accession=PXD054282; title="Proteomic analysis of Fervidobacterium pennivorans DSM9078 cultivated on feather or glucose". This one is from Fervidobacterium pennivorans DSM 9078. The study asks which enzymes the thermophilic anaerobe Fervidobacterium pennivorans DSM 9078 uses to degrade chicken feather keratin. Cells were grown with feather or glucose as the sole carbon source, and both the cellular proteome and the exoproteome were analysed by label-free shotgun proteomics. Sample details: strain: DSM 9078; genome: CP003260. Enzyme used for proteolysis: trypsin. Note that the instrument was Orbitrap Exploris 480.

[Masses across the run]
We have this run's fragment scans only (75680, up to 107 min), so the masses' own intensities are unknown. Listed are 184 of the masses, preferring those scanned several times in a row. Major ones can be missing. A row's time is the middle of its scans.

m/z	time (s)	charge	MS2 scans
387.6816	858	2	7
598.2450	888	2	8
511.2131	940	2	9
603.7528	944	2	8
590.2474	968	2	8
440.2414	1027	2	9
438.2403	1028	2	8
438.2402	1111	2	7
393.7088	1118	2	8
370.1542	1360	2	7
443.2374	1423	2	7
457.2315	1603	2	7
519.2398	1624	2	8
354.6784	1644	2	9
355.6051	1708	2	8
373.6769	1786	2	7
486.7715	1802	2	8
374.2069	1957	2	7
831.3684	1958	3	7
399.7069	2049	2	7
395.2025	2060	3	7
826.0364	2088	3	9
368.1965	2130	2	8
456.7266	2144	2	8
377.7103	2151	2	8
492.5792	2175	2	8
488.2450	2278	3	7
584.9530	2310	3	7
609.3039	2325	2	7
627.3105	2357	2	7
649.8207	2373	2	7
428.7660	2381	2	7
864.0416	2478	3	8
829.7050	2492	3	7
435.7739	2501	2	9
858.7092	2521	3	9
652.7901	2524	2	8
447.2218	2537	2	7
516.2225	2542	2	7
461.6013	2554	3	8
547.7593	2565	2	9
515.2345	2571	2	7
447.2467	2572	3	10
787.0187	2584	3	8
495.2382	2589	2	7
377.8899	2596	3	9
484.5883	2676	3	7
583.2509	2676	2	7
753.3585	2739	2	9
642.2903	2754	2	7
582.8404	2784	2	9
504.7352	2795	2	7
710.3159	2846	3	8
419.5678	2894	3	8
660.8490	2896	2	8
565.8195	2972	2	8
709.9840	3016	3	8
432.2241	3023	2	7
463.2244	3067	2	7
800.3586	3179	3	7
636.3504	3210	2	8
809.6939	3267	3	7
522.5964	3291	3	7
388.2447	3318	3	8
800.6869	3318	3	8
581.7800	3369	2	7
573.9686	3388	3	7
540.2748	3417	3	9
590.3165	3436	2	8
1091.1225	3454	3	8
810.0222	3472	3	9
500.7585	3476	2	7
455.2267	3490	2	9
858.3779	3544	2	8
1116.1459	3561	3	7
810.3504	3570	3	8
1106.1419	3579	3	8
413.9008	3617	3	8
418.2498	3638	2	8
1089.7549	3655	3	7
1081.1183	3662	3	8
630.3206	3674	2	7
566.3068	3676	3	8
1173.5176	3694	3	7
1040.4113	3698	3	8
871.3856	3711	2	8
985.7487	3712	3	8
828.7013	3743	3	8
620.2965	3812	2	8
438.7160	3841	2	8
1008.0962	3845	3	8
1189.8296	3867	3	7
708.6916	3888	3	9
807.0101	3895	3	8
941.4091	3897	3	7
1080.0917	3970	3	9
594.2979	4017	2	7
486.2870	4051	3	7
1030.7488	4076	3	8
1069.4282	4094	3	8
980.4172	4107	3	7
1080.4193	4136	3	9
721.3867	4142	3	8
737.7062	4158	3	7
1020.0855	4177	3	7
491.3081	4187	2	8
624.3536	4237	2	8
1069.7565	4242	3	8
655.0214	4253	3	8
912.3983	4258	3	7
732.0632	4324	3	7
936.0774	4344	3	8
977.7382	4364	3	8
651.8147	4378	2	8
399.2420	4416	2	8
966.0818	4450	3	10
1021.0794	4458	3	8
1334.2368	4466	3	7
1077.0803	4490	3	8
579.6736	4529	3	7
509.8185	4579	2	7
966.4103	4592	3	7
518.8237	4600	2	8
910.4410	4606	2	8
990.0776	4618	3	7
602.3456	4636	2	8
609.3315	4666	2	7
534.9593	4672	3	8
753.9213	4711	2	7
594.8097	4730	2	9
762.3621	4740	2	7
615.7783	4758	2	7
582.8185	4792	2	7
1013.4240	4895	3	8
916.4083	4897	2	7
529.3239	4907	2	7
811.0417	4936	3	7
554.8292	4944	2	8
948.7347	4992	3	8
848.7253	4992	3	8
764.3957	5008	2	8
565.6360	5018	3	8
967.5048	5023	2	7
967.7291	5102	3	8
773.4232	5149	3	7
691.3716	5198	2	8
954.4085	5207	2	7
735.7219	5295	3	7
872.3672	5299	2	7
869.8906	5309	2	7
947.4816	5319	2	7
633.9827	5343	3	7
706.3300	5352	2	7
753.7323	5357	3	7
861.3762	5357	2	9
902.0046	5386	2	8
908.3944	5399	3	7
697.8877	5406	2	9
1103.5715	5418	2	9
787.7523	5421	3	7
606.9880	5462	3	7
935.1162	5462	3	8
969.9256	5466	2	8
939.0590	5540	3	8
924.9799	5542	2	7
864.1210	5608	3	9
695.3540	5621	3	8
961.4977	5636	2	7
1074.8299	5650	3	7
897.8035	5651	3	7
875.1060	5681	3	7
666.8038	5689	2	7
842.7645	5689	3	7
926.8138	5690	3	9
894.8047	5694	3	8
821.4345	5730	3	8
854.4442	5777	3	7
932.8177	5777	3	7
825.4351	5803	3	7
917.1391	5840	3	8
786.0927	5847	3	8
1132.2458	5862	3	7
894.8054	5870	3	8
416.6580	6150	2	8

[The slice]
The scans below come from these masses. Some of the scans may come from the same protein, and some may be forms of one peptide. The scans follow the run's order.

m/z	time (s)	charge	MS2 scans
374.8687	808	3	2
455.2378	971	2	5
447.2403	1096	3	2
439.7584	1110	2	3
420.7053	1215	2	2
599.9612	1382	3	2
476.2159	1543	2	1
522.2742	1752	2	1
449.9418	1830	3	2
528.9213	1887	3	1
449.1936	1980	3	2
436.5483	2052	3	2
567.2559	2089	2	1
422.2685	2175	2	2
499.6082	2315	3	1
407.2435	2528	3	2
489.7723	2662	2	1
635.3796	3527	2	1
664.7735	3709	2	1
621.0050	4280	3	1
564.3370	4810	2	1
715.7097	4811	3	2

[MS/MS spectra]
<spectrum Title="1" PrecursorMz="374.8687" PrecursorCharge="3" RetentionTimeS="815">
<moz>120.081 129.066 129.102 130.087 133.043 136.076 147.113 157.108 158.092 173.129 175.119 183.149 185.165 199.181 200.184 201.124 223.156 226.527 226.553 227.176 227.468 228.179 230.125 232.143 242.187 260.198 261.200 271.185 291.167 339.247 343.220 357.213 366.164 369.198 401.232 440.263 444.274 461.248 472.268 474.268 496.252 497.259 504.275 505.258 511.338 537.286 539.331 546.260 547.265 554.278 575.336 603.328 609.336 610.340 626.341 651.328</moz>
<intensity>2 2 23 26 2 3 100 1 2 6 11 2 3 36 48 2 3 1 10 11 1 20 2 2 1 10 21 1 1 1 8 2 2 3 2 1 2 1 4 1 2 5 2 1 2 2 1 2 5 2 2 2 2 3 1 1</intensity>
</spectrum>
Putative peptide: RPFAPGQHGR
Certainty: fairly high
Source protein: Small ribosomal subunit protein uS4 (rpsD, H9UD70)
Fragment ions: F immonium at 120.081; y1-H2O at 157.108; y1-NH3 at 158.092; y1 at 175.119; y2 at 232.143; y3 at 369.198; b3 at 401.232; a4 at 444.274; b4 at 472.268; y4 at 497.259; y5 at 554.278; b6 at 626.341; y6 at 651.328

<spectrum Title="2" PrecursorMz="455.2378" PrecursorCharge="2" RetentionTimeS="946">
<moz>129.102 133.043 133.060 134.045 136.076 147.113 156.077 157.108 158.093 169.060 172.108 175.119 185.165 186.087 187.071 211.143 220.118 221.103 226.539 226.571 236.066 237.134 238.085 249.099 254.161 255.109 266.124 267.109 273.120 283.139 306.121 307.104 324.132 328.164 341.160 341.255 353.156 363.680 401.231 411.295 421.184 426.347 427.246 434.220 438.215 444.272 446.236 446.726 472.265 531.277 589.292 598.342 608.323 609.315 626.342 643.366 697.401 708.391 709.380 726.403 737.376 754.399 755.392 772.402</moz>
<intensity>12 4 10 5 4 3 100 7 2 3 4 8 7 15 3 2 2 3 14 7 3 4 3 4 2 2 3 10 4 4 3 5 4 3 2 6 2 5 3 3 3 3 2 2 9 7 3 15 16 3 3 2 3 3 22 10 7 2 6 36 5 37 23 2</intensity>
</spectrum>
Against scan 1, the neutral mass is about 213.12 Da lighter. Recurring here: that scan's b3, b4 and b6. Shifted by that mass: that scan's y3 to 156.077 (y1 here), y5 to 341.160 (y3 here), y6 to 438.215 (y4 here).
Putative peptide: RPFAPGQH
Certainty: high
Source protein: Small ribosomal subunit protein uS4 (rpsD, H9UD70)
Fragment ions: y1 at 156.077; internal GQ-CO at 158.093; internal GQ at 186.087; b2-NH3 at 237.134; b2 at 254.161; y2-H2O at 266.124; y2-NH3 at 267.109; internal PGQ at 283.139; y3-NH3 at 324.132; y3 at 341.160; b3 at 401.231; y4-NH3 at 421.184; y4 at 438.215; a4 at 444.272; p-H2O^2 at 446.236; p-NH3^2 at 446.726; b4 at 472.265; a6 at 598.342; b6-H2O at 608.323; b6-NH3 at 609.315; b6 at 626.342; a7 at 726.403; b7-NH3 at 737.376; b7 at 754.399

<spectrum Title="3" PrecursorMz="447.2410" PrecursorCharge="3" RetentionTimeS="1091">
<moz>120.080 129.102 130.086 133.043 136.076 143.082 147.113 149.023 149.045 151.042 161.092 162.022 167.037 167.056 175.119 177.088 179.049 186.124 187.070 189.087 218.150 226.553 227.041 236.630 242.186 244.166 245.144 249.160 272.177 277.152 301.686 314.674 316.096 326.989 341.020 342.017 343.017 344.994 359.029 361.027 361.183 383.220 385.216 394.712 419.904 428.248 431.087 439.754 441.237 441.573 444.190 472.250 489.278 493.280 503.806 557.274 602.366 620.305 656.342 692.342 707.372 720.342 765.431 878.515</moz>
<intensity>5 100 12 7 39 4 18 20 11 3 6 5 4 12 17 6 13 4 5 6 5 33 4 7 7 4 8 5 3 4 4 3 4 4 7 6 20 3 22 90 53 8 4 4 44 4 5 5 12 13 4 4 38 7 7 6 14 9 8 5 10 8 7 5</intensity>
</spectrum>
Putative peptide: EGM[+15.9949]KLYLKGER
Certainty: high
Source protein: Small ribosomal subunit protein uS4 (rpsD, H9UD70)
Fragment ions: Y immonium at 136.076; y1 at 175.119; b2 at 187.070; y4-NH3^2 at 236.630; y4^2 at 245.144; y5^2 at 301.686; b3-H2O at 316.096; y3 at 361.183; y6^2 at 383.220; y9^3 at 385.216; y7^2 at 439.754; p-H2O^3 at 441.237; p-NH3^3 at 441.573; b4-H2O at 444.190; y4-NH3 at 472.250; y4 at 489.278; y8^2 at 503.806; b5-H2O at 557.274; y5 at 602.366; b6-H2O at 720.342; y6 at 765.431; y7 at 878.515

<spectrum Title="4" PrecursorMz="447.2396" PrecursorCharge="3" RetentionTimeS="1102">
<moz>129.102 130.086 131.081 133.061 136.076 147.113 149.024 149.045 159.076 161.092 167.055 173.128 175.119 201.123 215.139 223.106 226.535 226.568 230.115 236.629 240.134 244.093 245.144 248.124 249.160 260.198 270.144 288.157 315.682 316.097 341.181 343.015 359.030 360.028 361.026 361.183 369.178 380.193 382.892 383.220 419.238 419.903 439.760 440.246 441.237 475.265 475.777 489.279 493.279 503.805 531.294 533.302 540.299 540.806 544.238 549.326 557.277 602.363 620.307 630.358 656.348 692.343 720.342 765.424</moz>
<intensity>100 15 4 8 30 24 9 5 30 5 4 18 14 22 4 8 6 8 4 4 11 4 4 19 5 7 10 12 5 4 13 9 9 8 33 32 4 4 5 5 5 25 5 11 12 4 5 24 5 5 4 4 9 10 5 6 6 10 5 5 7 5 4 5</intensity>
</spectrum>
The same precursor as scan 3 and at about the same time. The peaks in common include that scan's y3, y4, y4^2, y5, y6, y6^2, y7^2 and y8^2.
Putative peptide: EGM[+15.9949]KLYLKGER
Certainty: high
Source protein: Small ribosomal subunit protein uS4 (rpsD, H9UD70)
Fragment ions: Y immonium at 136.076; a2 at 159.076; y1 at 175.119; y4-NH3^2 at 236.629; y4^2 at 245.144; b3-H2O at 316.097; y3 at 361.183; y6^2 at 383.220; y7^2 at 439.760; p-H2O^3 at 441.237; y4 at 489.279; y8^2 at 503.805; b5-H2O at 557.277; y5 at 602.363; b6-H2O at 720.342; y6 at 765.424

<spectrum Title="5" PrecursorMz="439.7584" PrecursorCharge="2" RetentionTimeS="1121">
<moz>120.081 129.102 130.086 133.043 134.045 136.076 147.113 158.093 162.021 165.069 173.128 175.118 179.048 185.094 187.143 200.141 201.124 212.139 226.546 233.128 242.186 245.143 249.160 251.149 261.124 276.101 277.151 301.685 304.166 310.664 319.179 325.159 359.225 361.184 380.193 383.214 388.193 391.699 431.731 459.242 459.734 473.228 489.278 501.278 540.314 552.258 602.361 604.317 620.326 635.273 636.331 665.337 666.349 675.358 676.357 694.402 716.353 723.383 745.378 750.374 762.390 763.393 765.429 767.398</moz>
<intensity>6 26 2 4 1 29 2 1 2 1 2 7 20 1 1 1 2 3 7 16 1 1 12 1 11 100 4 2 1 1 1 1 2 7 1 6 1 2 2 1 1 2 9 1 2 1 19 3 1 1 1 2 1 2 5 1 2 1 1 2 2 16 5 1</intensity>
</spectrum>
Against scan 4, the neutral mass is about 461.19 Da lighter. The peaks in common include that scan's y1, y3, y4, y4^2, y5, y6 and y6^2.
Putative peptide: LYLKGER
Certainty: high
Source protein: Small ribosomal subunit protein uS4 (rpsD, H9UD70)
Fragment ions: Y immonium at 136.076; y1-NH3 at 158.093; y1 at 175.118; y4^2 at 245.143; a2 at 249.160; b2 at 277.151; y5^2 at 301.685; y2 at 304.166; y3 at 361.184; y6^2 at 383.214; y4 at 489.278; y5 at 602.361; y6 at 765.429

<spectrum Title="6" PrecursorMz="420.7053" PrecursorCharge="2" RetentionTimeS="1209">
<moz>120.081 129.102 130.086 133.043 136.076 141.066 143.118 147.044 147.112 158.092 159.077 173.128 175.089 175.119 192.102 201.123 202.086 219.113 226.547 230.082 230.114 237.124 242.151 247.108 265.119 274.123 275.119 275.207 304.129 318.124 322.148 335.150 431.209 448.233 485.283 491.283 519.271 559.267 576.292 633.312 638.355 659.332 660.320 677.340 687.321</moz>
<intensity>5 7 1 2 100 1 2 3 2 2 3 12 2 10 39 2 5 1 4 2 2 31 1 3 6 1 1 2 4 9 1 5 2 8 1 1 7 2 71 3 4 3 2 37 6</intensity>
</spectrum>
Putative peptide: YTGALC[+57.0215]R
Certainty: high
Source protein: Small ribosomal subunit protein uS4 (rpsD, H9UD70)
Fragment ions: C(cam) immonium at 133.043; Y immonium at 136.076; internal TG-H2O at 141.066; y1-NH3 at 158.092; internal TG at 159.077; y1 at 175.119; internal TGA at 230.114; a2 at 237.124; internal GAL at 242.151; b2-H2O at 247.108; b2 at 265.119; internal LC[+57.0215] at 274.123; b3-H2O at 304.129; y2-NH3 at 318.124; y2 at 335.150; y3-NH3 at 431.209; y3 at 448.233; y4 at 519.271; y5-NH3 at 559.267; y5 at 576.292; y6-H2O at 659.332; y6-NH3 at 660.320; y6 at 677.340

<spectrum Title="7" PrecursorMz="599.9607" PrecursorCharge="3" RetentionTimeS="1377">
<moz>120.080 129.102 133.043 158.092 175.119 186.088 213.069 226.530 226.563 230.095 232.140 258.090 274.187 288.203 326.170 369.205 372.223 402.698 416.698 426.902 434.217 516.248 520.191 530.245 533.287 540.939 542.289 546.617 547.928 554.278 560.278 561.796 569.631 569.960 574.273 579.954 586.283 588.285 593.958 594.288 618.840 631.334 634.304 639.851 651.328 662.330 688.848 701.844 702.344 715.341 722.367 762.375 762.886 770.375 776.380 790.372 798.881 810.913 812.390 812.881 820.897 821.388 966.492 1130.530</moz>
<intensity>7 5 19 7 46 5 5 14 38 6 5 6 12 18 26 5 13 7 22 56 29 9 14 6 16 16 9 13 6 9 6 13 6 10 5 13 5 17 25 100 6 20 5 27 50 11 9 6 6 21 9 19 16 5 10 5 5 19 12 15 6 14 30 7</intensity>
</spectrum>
Relative to scan 1, the neutral mass is about 675.28 Da heavier. The peaks in common include scan 1's y1, y2, y3, y5 and y6.
Putative peptide: C[+57.0215]PFDRRPFAPGQHGR
Certainty: high
Source protein: Small ribosomal subunit protein uS4 (rpsD, H9UD70)
Fragment ions: F immonium at 120.080; a1 at 133.043; y1-NH3 at 158.092; y1 at 175.119; internal GQ at 186.088; a2 at 230.095; y2 at 232.140; b2 at 258.090; y6^2 at 326.170; y3 at 369.205; b6^2 at 416.698; b4 at 520.191; b8-NH3^2 at 530.245; y14^3 at 546.617; y5 at 554.278; y10^2 at 561.796; b9^2 at 574.273; p-H2O^3 at 593.958; p-NH3^3 at 594.288; y11-NH3^2 at 631.334; y6-NH3 at 634.304; y11^2 at 639.851; y6 at 651.328; y12-NH3^2 at 688.848; b12^2 at 715.341; y7 at 722.367; y13-NH3^2 at 762.375; y14-NH3^2 at 810.913; b14^2 at 812.390; y9 at 966.492; b9-NH3 at 1130.530

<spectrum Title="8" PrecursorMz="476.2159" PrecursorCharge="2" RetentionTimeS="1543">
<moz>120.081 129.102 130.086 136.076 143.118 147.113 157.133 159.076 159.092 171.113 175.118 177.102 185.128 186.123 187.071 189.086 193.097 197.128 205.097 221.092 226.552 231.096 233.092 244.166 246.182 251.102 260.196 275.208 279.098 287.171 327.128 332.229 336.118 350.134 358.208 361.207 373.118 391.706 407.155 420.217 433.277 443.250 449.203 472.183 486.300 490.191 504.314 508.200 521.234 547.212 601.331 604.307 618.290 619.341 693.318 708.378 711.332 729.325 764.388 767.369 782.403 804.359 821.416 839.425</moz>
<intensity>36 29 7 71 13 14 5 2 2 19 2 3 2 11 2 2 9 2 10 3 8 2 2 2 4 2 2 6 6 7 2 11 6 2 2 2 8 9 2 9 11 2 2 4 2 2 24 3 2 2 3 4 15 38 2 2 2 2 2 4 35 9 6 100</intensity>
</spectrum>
Putative peptide: FGEPC[+57.0215]DVK
Certainty: high
Source protein: AICAR transformylase/IMP cyclohydrolase PurH (Ferpe_1967, H9UES2)
Fragment ions: F immonium at 120.081; y1-H2O at 129.102; y1-NH3 at 130.086; y1 at 147.113; a2 at 177.102; b2 at 205.097; y2 at 246.182; y3 at 361.207; y4 at 521.234; y5 at 618.290; y6-H2O at 729.325; y7 at 804.359

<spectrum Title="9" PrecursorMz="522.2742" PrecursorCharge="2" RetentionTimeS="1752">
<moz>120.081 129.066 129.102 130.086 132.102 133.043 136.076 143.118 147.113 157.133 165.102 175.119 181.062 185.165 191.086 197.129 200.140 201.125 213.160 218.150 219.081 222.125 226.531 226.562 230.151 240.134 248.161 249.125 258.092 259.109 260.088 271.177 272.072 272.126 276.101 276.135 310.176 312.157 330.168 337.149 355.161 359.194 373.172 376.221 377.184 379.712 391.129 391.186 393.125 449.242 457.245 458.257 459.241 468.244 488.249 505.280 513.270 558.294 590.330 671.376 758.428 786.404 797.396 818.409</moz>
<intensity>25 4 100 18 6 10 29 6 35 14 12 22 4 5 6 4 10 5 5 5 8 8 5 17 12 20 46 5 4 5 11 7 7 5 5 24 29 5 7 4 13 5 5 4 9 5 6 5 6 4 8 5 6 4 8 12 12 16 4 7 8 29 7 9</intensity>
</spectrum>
Putative peptide: EKDITFYK
Certainty: high
Source protein: AICAR transformylase/IMP cyclohydrolase PurH (Ferpe_1967, H9UES2)
Fragment ions: F immonium at 120.081; y1-H2O at 129.102; y1-NH3 at 130.086; Y immonium at 136.076; y1 at 147.113; a2 at 230.151; b2-H2O at 240.134; y2 at 310.176; internal DIT-H2O at 312.157; internal DIT at 330.168; b3-H2O at 355.161; b3 at 373.172; y7-NH3^2 at 449.242; y3 at 457.245; b4-H2O at 468.244; p-H2O^2 at 513.270; y4 at 558.294; y5 at 671.376; y6 at 786.404

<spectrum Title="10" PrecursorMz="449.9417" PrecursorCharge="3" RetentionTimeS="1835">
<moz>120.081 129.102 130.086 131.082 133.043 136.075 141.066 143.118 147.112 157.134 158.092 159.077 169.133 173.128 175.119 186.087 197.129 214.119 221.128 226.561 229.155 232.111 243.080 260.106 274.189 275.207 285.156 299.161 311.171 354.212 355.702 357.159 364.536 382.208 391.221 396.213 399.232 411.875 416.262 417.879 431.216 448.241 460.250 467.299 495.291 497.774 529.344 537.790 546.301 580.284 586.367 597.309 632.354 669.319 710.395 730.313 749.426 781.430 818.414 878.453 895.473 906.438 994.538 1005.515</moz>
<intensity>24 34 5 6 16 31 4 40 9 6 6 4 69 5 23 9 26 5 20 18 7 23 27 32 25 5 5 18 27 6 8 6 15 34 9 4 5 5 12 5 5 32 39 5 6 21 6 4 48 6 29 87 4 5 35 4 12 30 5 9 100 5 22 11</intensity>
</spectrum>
Putative peptide: KKLTQYGLQLR
Certainty: fairly high
Source protein: Small ribosomal subunit protein uS4 (rpsD, H9UD70)
Fragment ions: b2^2 at 129.102; Y immonium at 136.075; y1-NH3 at 158.092; y1 at 175.119; y3-NH3 at 399.232; y3 at 416.262; y4 at 529.344; y5 at 586.367; y6 at 749.426
Further peaks fit a co-eluting peptide: VC[+57.0215]PVNAIHGEVR, 3+, precursor 450.90. Ions: b2 at 260.106; y2 at 274.189; b3 at 357.159; y4 at 460.250; y5 at 597.309; y6 at 710.395; y7 at 781.430; y8 at 895.473; y9 at 994.538

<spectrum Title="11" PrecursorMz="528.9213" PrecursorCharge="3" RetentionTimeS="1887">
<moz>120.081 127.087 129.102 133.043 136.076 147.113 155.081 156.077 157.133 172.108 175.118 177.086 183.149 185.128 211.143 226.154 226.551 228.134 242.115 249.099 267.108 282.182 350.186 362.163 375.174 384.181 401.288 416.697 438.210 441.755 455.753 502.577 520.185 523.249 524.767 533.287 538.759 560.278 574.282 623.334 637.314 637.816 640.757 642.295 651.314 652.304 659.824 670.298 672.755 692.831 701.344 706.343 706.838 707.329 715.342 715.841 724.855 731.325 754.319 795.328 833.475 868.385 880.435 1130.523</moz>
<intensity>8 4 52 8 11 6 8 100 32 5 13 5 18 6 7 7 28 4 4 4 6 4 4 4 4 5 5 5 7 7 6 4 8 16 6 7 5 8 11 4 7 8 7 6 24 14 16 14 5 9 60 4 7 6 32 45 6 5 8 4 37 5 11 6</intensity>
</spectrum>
Compared with scan 7, this peptide measures about 213.12 Da lighter. Recurring here: that scan's b4, b6^2, b9^2 and b12^2. Shifted by that mass, divided by the ion's charge: scan 7's y6 to 438.210 (y4 here), y11^2 to 533.287 (y9^2 here).
Putative peptide: C[+57.0215]PFDRRPFAPGQH
Certainty: high
Source protein: Small ribosomal subunit protein uS4 (rpsD, H9UD70)
Fragment ions: F immonium at 120.081; a1 at 133.043; y1 at 156.077; y2-NH3 at 267.108; b6^2 at 416.697; y4 at 438.210; b4 at 520.185; p-NH3^3 at 523.249; y9^2 at 533.287; b8^2 at 538.759; b9^2 at 574.282; b11^2 at 651.314; b12-H2O^2 at 706.343; b12-NH3^2 at 706.838; b12^2 at 715.342; b12^2+i at 715.841; b9-NH3 at 1130.523

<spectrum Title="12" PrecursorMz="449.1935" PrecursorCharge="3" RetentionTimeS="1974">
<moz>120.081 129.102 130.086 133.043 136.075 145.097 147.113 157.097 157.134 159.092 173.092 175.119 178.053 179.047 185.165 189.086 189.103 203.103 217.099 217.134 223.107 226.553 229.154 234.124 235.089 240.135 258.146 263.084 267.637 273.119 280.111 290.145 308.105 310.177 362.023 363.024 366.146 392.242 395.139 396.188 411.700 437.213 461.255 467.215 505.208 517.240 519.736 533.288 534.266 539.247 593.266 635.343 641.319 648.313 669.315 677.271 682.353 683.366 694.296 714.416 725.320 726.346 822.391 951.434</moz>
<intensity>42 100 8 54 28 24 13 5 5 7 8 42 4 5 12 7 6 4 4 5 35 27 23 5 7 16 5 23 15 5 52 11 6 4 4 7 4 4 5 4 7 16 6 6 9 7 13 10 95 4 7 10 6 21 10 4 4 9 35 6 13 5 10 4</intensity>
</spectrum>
Putative peptide: C[+57.0215]FSEKC[+57.0215]PFDR
Certainty: high
Source protein: Small ribosomal subunit protein uS4 (rpsD, H9UD70)
Fragment ions: F immonium at 120.081; a1 at 133.043; y1 at 175.119; internal EK-H2O at 240.135; internal EK at 258.146; y4^2 at 267.637; y2-NH3 at 273.119; a2 at 280.111; y2 at 290.145; b2 at 308.105; b3 at 395.139; y6^2 at 411.700; y3 at 437.213; y7-H2O^2 at 467.215; internal SEKC[+57.0215] at 505.208; y4-NH3 at 517.240; y8^2 at 519.736; y4 at 534.266; y9^2 at 593.266; y5-NH3 at 677.271; y5 at 694.296; y6 at 822.391; y7 at 951.434

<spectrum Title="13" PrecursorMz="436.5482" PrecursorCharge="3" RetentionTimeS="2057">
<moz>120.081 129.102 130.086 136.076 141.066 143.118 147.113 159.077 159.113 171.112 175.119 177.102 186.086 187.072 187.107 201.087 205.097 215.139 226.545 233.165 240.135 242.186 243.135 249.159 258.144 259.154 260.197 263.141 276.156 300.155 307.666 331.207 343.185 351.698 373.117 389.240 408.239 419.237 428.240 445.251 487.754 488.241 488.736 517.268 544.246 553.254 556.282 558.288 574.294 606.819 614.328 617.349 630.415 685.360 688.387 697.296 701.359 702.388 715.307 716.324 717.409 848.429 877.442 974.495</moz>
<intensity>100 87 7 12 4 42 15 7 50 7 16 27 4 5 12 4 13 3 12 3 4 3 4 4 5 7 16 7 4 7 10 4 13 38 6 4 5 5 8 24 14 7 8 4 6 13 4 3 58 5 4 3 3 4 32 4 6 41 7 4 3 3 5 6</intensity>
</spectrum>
Compared with scan 8, this peptide measures about 356.21 Da heavier. Recurring here: scan 8's b2 and y1. Moved by the same mass: scan 8's y3 to 717.409 (y6 here), y4 to 877.442 (y7 here), y5 to 974.495 (y8 here).
Putative peptide: FGEPC[+57.0215]DVKDIK
Certainty: fairly high
Source protein: AICAR transformylase/IMP cyclohydrolase PurH (Ferpe_1967, H9UES2)
Fragment ions: F immonium at 120.081; y1-H2O at 129.102; y1-NH3 at 130.086; y1 at 147.113; a2 at 177.102; b2 at 205.097; y2-H2O at 242.186; y2 at 260.197; internal PC[+57.0215]D at 373.117; y8^2 at 487.754; internal PC[+57.0215]DVKD at 715.307; y6 at 717.409; y7 at 877.442; y8 at 974.495

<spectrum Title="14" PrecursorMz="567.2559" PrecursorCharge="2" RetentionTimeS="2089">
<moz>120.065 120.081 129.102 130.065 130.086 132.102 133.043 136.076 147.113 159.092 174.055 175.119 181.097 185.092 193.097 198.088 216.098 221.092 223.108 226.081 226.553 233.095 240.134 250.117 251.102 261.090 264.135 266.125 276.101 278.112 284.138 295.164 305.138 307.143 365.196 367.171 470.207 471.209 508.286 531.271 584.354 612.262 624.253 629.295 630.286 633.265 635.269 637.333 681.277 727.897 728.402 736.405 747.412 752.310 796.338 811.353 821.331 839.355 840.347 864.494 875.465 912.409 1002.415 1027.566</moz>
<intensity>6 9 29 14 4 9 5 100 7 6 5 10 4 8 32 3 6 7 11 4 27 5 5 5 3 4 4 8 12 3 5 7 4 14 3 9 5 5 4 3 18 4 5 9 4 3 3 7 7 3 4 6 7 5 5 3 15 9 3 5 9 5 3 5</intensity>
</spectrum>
Putative peptide: HQTPC[+57.0215]GASYL
Certainty: high
Source protein: AICAR transformylase/IMP cyclohydrolase PurH (Ferpe_1967, H9UES2)
Fragment ions: y1 at 132.102; C(cam) immonium at 133.043; Y immonium at 136.076; internal GAS-H2O at 198.088; internal GAS at 216.098; b2 at 266.125; y2 at 295.164; b3 at 367.171; b5 at 624.253; b6 at 681.277; b7 at 752.310; a8 at 811.353; b8-H2O at 821.331; b8 at 839.355; b9 at 1002.415

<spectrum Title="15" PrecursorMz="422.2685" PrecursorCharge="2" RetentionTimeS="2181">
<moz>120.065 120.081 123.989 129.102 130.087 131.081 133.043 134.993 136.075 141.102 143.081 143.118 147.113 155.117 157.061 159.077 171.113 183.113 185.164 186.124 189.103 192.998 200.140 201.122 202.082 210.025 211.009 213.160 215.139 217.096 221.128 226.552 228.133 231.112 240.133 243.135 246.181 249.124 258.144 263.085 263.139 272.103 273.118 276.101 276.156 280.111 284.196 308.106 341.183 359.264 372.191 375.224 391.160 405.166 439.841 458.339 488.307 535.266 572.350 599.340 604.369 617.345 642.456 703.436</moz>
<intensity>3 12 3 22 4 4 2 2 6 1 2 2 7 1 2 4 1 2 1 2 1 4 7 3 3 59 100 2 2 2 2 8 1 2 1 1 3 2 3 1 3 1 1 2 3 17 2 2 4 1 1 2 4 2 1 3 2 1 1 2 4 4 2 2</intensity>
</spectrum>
Putative peptide: SNAIVIVK
Certainty: fairly high
Source protein: AICAR transformylase/IMP cyclohydrolase PurH (Ferpe_1967, H9UES2)
Fragment ions: y1-H2O at 129.102; y1-NH3 at 130.087; y1 at 147.113; b2 at 202.082; y2 at 246.181; b3 at 273.118; y3 at 359.264; y4 at 458.339; y6 at 642.456

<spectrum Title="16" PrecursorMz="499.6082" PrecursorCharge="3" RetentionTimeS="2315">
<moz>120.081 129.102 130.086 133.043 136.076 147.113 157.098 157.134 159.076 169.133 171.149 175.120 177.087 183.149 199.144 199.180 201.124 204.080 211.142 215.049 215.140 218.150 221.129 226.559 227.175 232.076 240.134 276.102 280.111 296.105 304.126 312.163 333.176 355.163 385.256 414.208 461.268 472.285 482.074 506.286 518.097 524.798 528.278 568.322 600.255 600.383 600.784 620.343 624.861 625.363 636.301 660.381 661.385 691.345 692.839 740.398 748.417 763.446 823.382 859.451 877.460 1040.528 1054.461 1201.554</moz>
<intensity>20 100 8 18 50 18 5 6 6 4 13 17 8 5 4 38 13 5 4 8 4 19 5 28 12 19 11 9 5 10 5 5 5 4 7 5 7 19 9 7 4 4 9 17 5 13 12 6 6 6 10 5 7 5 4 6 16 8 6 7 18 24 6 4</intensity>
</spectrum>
Putative peptide: EKDITFYKSPIR
Certainty: high
Source protein: AICAR transformylase/IMP cyclohydrolase PurH (Ferpe_1967, H9UES2)
Fragment ions: F immonium at 120.081; Y immonium at 136.076; y1 at 175.120; b2-H2O at 240.134; b3-H2O at 355.163; y3 at 385.256; y4 at 472.285; y8^2 at 506.286; y5 at 600.383; y10^2 at 620.343; y6 at 763.446
Further peaks fit a co-eluting peptide: ILAC[+57.0215]YESSLKDAK, 3+, precursor 499.93. Ions: y1 at 147.113; y2 at 218.150; b2 at 227.175; y3 at 333.176; y6 at 661.385; y7 at 748.417; y8 at 877.460; y9 at 1040.528

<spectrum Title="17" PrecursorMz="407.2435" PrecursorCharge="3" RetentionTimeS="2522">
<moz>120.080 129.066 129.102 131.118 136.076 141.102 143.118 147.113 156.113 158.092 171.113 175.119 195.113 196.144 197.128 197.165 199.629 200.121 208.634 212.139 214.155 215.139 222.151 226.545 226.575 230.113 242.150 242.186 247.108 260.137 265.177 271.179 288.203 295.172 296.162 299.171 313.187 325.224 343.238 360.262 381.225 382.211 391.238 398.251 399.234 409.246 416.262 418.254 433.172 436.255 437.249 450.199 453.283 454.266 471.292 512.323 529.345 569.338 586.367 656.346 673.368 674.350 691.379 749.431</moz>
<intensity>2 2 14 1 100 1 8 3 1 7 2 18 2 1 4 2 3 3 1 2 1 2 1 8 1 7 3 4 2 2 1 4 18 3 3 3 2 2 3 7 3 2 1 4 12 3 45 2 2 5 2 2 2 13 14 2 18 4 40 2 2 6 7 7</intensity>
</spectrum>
Relative to scan 10, the neutral mass is about 128.09 Da lighter. Recurring here: scan 10's y1, y3, y4, y5 and y6.
Putative peptide: KLTQYGLQLR
Certainty: high
Source protein: Small ribosomal subunit protein uS4 (rpsD, H9UD70)
Fragment ions: Y immonium at 136.076; internal GL-CO at 143.118; y1-NH3 at 158.092; internal GL at 171.113; y1 at 175.119; internal LT-H2O at 197.128; y3-NH3^2 at 200.121; y3^2 at 208.634; internal LQ-CO at 214.155; internal LT at 215.139; internal TQ at 230.113; internal LQ at 242.150; b2 at 242.186; y4^2 at 265.177; y2-NH3 at 271.179; y2 at 288.203; internal GLQ at 299.171; b3-H2O at 325.224; b3 at 343.238; y3-H2O at 398.251; y3-NH3 at 399.234; y3 at 416.262; internal TQYG at 450.199; b4-H2O at 453.283; b4-NH3 at 454.266; b4 at 471.292; y4-NH3 at 512.323; y4 at 529.345; y5-NH3 at 569.338; y5 at 586.367; b6-H2O at 673.368; b6-NH3 at 674.350; b6 at 691.379; y6 at 749.431

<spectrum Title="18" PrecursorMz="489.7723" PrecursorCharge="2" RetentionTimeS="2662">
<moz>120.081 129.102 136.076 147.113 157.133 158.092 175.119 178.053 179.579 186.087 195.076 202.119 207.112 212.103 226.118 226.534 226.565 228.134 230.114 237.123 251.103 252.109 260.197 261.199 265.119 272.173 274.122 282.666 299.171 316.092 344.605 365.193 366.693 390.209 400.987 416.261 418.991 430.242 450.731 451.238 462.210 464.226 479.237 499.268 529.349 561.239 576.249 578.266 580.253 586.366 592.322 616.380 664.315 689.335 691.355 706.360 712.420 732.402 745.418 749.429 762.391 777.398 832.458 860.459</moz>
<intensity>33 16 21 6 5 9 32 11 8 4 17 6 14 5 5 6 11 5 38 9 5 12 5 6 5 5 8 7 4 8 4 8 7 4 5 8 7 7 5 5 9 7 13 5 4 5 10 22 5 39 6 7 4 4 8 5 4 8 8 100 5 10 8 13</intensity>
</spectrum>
Relative to scan 17, this peptide measures about 241.18 Da lighter. Shared peaks include that scan's y1, y3, y4, y5 and y6. Moved by the same mass: that scan's b4 to 230.114 (b2 here).
Putative peptide: TQYGLQLR
Certainty: high
Source protein: Small ribosomal subunit protein uS4 (rpsD, H9UD70)
Fragment ions: Y immonium at 136.076; y1-NH3 at 158.092; y1 at 175.119; a2 at 202.119; b2-H2O at 212.103; b2 at 230.114; internal GLQ at 299.171; y3 at 416.261; y4 at 529.349; y5 at 586.366; y6-NH3 at 732.402; y6 at 749.429; y7-NH3 at 860.459

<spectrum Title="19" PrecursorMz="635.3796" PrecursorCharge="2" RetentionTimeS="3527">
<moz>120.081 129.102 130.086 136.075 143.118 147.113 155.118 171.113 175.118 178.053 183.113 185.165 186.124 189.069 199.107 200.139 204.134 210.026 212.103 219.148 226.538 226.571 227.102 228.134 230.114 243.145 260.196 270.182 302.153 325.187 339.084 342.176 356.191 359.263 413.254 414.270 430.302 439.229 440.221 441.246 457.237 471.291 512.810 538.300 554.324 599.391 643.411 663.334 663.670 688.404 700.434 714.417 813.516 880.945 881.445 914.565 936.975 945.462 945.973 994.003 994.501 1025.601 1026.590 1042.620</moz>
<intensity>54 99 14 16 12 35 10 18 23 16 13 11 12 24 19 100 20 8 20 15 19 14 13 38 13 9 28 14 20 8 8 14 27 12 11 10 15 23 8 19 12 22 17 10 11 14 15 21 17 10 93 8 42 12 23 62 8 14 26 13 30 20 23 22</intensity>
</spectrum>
Putative peptide: NLQTIGGGVAVIK
Certainty: high
Source protein: AICAR transformylase/IMP cyclohydrolase PurH (Ferpe_1967, H9UES2)
Fragment ions: y1-H2O at 129.102; y1-NH3 at 130.086; internal IG-CO at 143.118; y1 at 147.113; internal IG at 171.113; a2 at 200.139; internal QT-H2O at 212.103; b2 at 228.134; internal QT at 230.114; y2 at 260.196; internal VAV at 270.182; b3 at 356.191; y3 at 359.263; y4 at 430.302; b4-H2O at 439.229; b4 at 457.237; y11-H2O^2 at 512.810; y7 at 643.411; y8 at 700.434; y9 at 813.516; y10 at 914.565; y11-NH3 at 1025.601; y11 at 1042.620

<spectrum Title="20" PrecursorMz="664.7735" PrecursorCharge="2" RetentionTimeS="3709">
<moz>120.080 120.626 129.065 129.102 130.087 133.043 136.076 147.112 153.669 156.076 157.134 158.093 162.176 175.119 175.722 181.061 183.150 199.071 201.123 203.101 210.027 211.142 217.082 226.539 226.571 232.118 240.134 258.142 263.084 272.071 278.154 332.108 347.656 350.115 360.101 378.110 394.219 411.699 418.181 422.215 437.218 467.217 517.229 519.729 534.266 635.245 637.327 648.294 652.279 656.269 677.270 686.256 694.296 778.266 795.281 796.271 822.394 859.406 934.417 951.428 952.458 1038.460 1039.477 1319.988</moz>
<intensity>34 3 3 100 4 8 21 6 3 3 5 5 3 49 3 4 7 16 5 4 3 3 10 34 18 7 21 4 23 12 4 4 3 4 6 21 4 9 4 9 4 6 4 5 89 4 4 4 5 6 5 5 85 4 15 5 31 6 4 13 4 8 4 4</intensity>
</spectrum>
Compared with scan 12, this peptide measures about 17.03 Da lighter. The peaks in common include that scan's y1, y3, y4, y5, y6, y6^2, y7 and y8^2. Moved by the same mass: that scan's b3 to 378.110.
Putative peptide: C[+39.9949]FSEKC[+57.0215]PFDR
Certainty: medium
Source protein: Small ribosomal subunit protein uS4 (rpsD, H9UD70), if the peptide is right
Fragment ions: F immonium at 120.080; C(cam) immonium at 133.043; y1-NH3 at 158.093; y1 at 175.119; internal SE-H2O at 199.071; internal SE at 217.082; internal EK-H2O at 240.134; internal EK at 258.142; a2 at 263.084; y5^2 at 347.656; a3 at 350.115; b3-H2O at 360.101; b3 at 378.110; y6^2 at 411.699; y3 at 437.218; y7-H2O^2 at 467.217; y8^2 at 519.729; y4 at 534.266; b5 at 635.245; p-NH3^2 at 656.269; y5-NH3 at 677.270; y5 at 694.296; b6-NH3 at 778.266; b6 at 795.281; y6 at 822.394; y7-NH3 at 934.417; y7 at 951.428; y8 at 1038.460

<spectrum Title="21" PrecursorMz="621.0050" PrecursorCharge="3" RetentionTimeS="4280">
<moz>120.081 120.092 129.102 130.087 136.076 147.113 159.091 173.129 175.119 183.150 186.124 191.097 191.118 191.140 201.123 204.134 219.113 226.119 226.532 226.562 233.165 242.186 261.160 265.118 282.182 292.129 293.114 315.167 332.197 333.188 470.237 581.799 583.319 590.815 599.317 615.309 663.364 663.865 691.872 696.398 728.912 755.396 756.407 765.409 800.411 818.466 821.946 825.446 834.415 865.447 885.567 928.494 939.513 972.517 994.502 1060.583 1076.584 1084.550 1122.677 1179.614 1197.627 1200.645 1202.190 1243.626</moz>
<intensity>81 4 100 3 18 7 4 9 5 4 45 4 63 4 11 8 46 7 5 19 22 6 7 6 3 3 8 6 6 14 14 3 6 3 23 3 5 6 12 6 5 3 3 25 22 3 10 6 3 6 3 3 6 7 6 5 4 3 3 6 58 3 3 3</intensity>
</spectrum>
Putative peptide: AFIFGKPQFELLHEGK
Certainty: high
Source protein: AICAR transformylase/IMP cyclohydrolase PurH (Ferpe_1967, H9UES2)
Fragment ions: F immonium at 120.081; y1-H2O at 129.102; y1-NH3 at 130.087; y1 at 147.113; y2-H2O at 186.124; a2 at 191.118; y2 at 204.134; b2 at 219.113; internal PQ at 226.119; internal FI-CO at 233.165; internal FI at 261.160; y3-H2O at 315.167; b3 at 332.197; y4 at 470.237; y5 at 583.319; y10^2 at 599.317; internal PQFEL at 615.309; y11^2 at 663.364; y11^2+i at 663.865; y12^2 at 691.872; y6 at 696.398; b13-NH3^2 at 756.407; y13^2 at 765.409; y14^2 at 821.946; y7 at 825.446; y8 at 972.517; y10-H2O at 1179.614; y10 at 1197.627

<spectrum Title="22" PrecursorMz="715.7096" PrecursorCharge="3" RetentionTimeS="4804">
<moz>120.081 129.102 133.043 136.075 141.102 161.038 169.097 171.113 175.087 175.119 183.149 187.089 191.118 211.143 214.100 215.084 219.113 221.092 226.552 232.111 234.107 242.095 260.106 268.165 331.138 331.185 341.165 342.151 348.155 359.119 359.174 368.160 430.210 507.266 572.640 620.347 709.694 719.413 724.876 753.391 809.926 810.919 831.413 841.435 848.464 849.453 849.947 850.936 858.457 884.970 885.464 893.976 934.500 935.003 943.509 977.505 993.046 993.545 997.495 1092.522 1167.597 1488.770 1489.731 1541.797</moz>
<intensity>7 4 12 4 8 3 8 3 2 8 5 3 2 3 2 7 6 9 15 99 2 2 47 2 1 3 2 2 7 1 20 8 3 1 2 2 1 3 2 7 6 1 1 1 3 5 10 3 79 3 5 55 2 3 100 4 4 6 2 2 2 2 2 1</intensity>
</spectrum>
Putative peptide: C[+57.0215]VVAPLGSIRDEEVLNFAR
Certainty: high
Source protein: AICAR transformylase/IMP cyclohydrolase PurH (Ferpe_1967, H9UES2)
Fragment ions: F immonium at 120.081; a1 at 133.043; internal AP-CO at 141.102; internal AP at 169.097; internal VA at 171.113; y1 at 175.119; internal PL-CO at 183.149; internal FA-CO at 191.118; internal PL at 211.143; internal FA at 219.113; a2 at 232.111; b2-H2O at 242.095; b2 at 260.106; internal VAP at 268.165; b3-H2O at 341.165; b3 at 359.174; b4 at 430.210; y4 at 507.266; y5 at 620.347; y6 at 719.413; y12^2 at 724.876; y13^2 at 753.391; y14^2 at 809.926; b15-H2O^2 at 810.919; y7 at 848.464; y15-H2O^2 at 849.453; y15-NH3^2 at 849.947; y15^2 at 858.457; y16-H2O^2 at 884.970; y16-NH3^2 at 885.464; y16^2 at 893.976; y17-H2O^2 at 934.500; y17-NH3^2 at 935.003; y17^2 at 943.509; y8 at 977.505; y18^2 at 993.046; y18^2+i at 993.545; y9 at 1092.522

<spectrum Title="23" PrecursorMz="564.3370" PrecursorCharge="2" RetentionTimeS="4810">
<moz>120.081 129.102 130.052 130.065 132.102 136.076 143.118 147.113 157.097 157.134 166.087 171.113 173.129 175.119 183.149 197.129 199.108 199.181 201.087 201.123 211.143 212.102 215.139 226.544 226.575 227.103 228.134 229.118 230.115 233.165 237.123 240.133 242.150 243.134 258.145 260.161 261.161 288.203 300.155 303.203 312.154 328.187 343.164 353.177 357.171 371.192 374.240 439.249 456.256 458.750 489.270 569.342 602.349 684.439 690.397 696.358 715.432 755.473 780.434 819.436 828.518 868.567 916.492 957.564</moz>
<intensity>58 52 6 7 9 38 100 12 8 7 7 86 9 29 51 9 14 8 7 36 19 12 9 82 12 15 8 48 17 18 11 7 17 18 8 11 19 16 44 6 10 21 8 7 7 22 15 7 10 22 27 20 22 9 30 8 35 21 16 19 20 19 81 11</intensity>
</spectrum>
Putative peptide: GLEILIDAGVK
Certainty: high
Source protein: AICAR transformylase/IMP cyclohydrolase PurH (Ferpe_1967, H9UES2)
Fragment ions: y1-H2O at 129.102; a2 at 143.118; y1 at 147.113; b2 at 171.113; internal AGV at 228.134; b3 at 300.155; y3 at 303.203; internal DAGV at 343.164; y4 at 374.240; y5 at 489.270; y6 at 602.349; y7 at 715.432; y8 at 828.518; y9 at 957.564

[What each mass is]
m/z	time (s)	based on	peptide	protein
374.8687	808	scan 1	RPFAPGQHGR	rpsD
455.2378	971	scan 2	RPFAPGQH	rpsD
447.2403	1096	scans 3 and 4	EGM[+15.9949]KLYLKGER	rpsD
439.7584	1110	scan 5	LYLKGER	rpsD
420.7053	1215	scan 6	YTGALC[+57.0215]R	rpsD
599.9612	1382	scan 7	C[+57.0215]PFDRRPFAPGQHGR	rpsD
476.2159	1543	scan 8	FGEPC[+57.0215]DVK	AICAR transformylase/IMP cyclohydrolase PurH (H9UES2)
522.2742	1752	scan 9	EKDITFYK	AICAR transformylase/IMP cyclohydrolase PurH (H9UES2)
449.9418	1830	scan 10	KKLTQYGLQLR	rpsD
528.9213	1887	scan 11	C[+57.0215]PFDRRPFAPGQH	rpsD
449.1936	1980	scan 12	C[+57.0215]FSEKC[+57.0215]PFDR	rpsD
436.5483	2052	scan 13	FGEPC[+57.0215]DVKDIK	AICAR transformylase/IMP cyclohydrolase PurH (H9UES2)
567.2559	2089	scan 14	HQTPC[+57.0215]GASYL	AICAR transformylase/IMP cyclohydrolase PurH (H9UES2)
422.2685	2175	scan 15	SNAIVIVK	AICAR transformylase/IMP cyclohydrolase PurH (H9UES2)
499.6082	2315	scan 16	EKDITFYKSPIR	AICAR transformylase/IMP cyclohydrolase PurH (H9UES2)
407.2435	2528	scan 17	KLTQYGLQLR	rpsD
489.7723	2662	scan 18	TQYGLQLR	rpsD
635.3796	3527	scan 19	NLQTIGGGVAVIK	AICAR transformylase/IMP cyclohydrolase PurH (H9UES2)
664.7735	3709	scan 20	C[+39.9949]FSEKC[+57.0215]PFDR (uncertain)	rpsD, if the peptide is right
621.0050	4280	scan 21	AFIFGKPQFELLHEGK	AICAR transformylase/IMP cyclohydrolase PurH (H9UES2)
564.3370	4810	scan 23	GLEILIDAGVK	AICAR transformylase/IMP cyclohydrolase PurH (H9UES2)
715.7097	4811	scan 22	C[+57.0215]VVAPLGSIRDEEVLNFAR	AICAR transformylase/IMP cyclohydrolase PurH (H9UES2)

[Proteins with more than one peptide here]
- Scans 1, 2, 3, 4, 5, 6, 7, 10, 11, 12, 17 and 18: 11 peptides of Small ribosomal subunit protein uS4 (rpsD, H9UD70). These scans cover residues 4-10, 15-45 and 48-58 of its 209 residues. Scan 20 may belong here too.
- Scans 8, 9, 13, 14, 15, 16, 19, 21, 22 and 23: 10 peptides of AICAR transformylase/IMP cyclohydrolase PurH (Ferpe_1967, H9UES2). These scans cover residues 31-46, 65-87, 189-199, 210-217 and 262-303 of its 307 residues.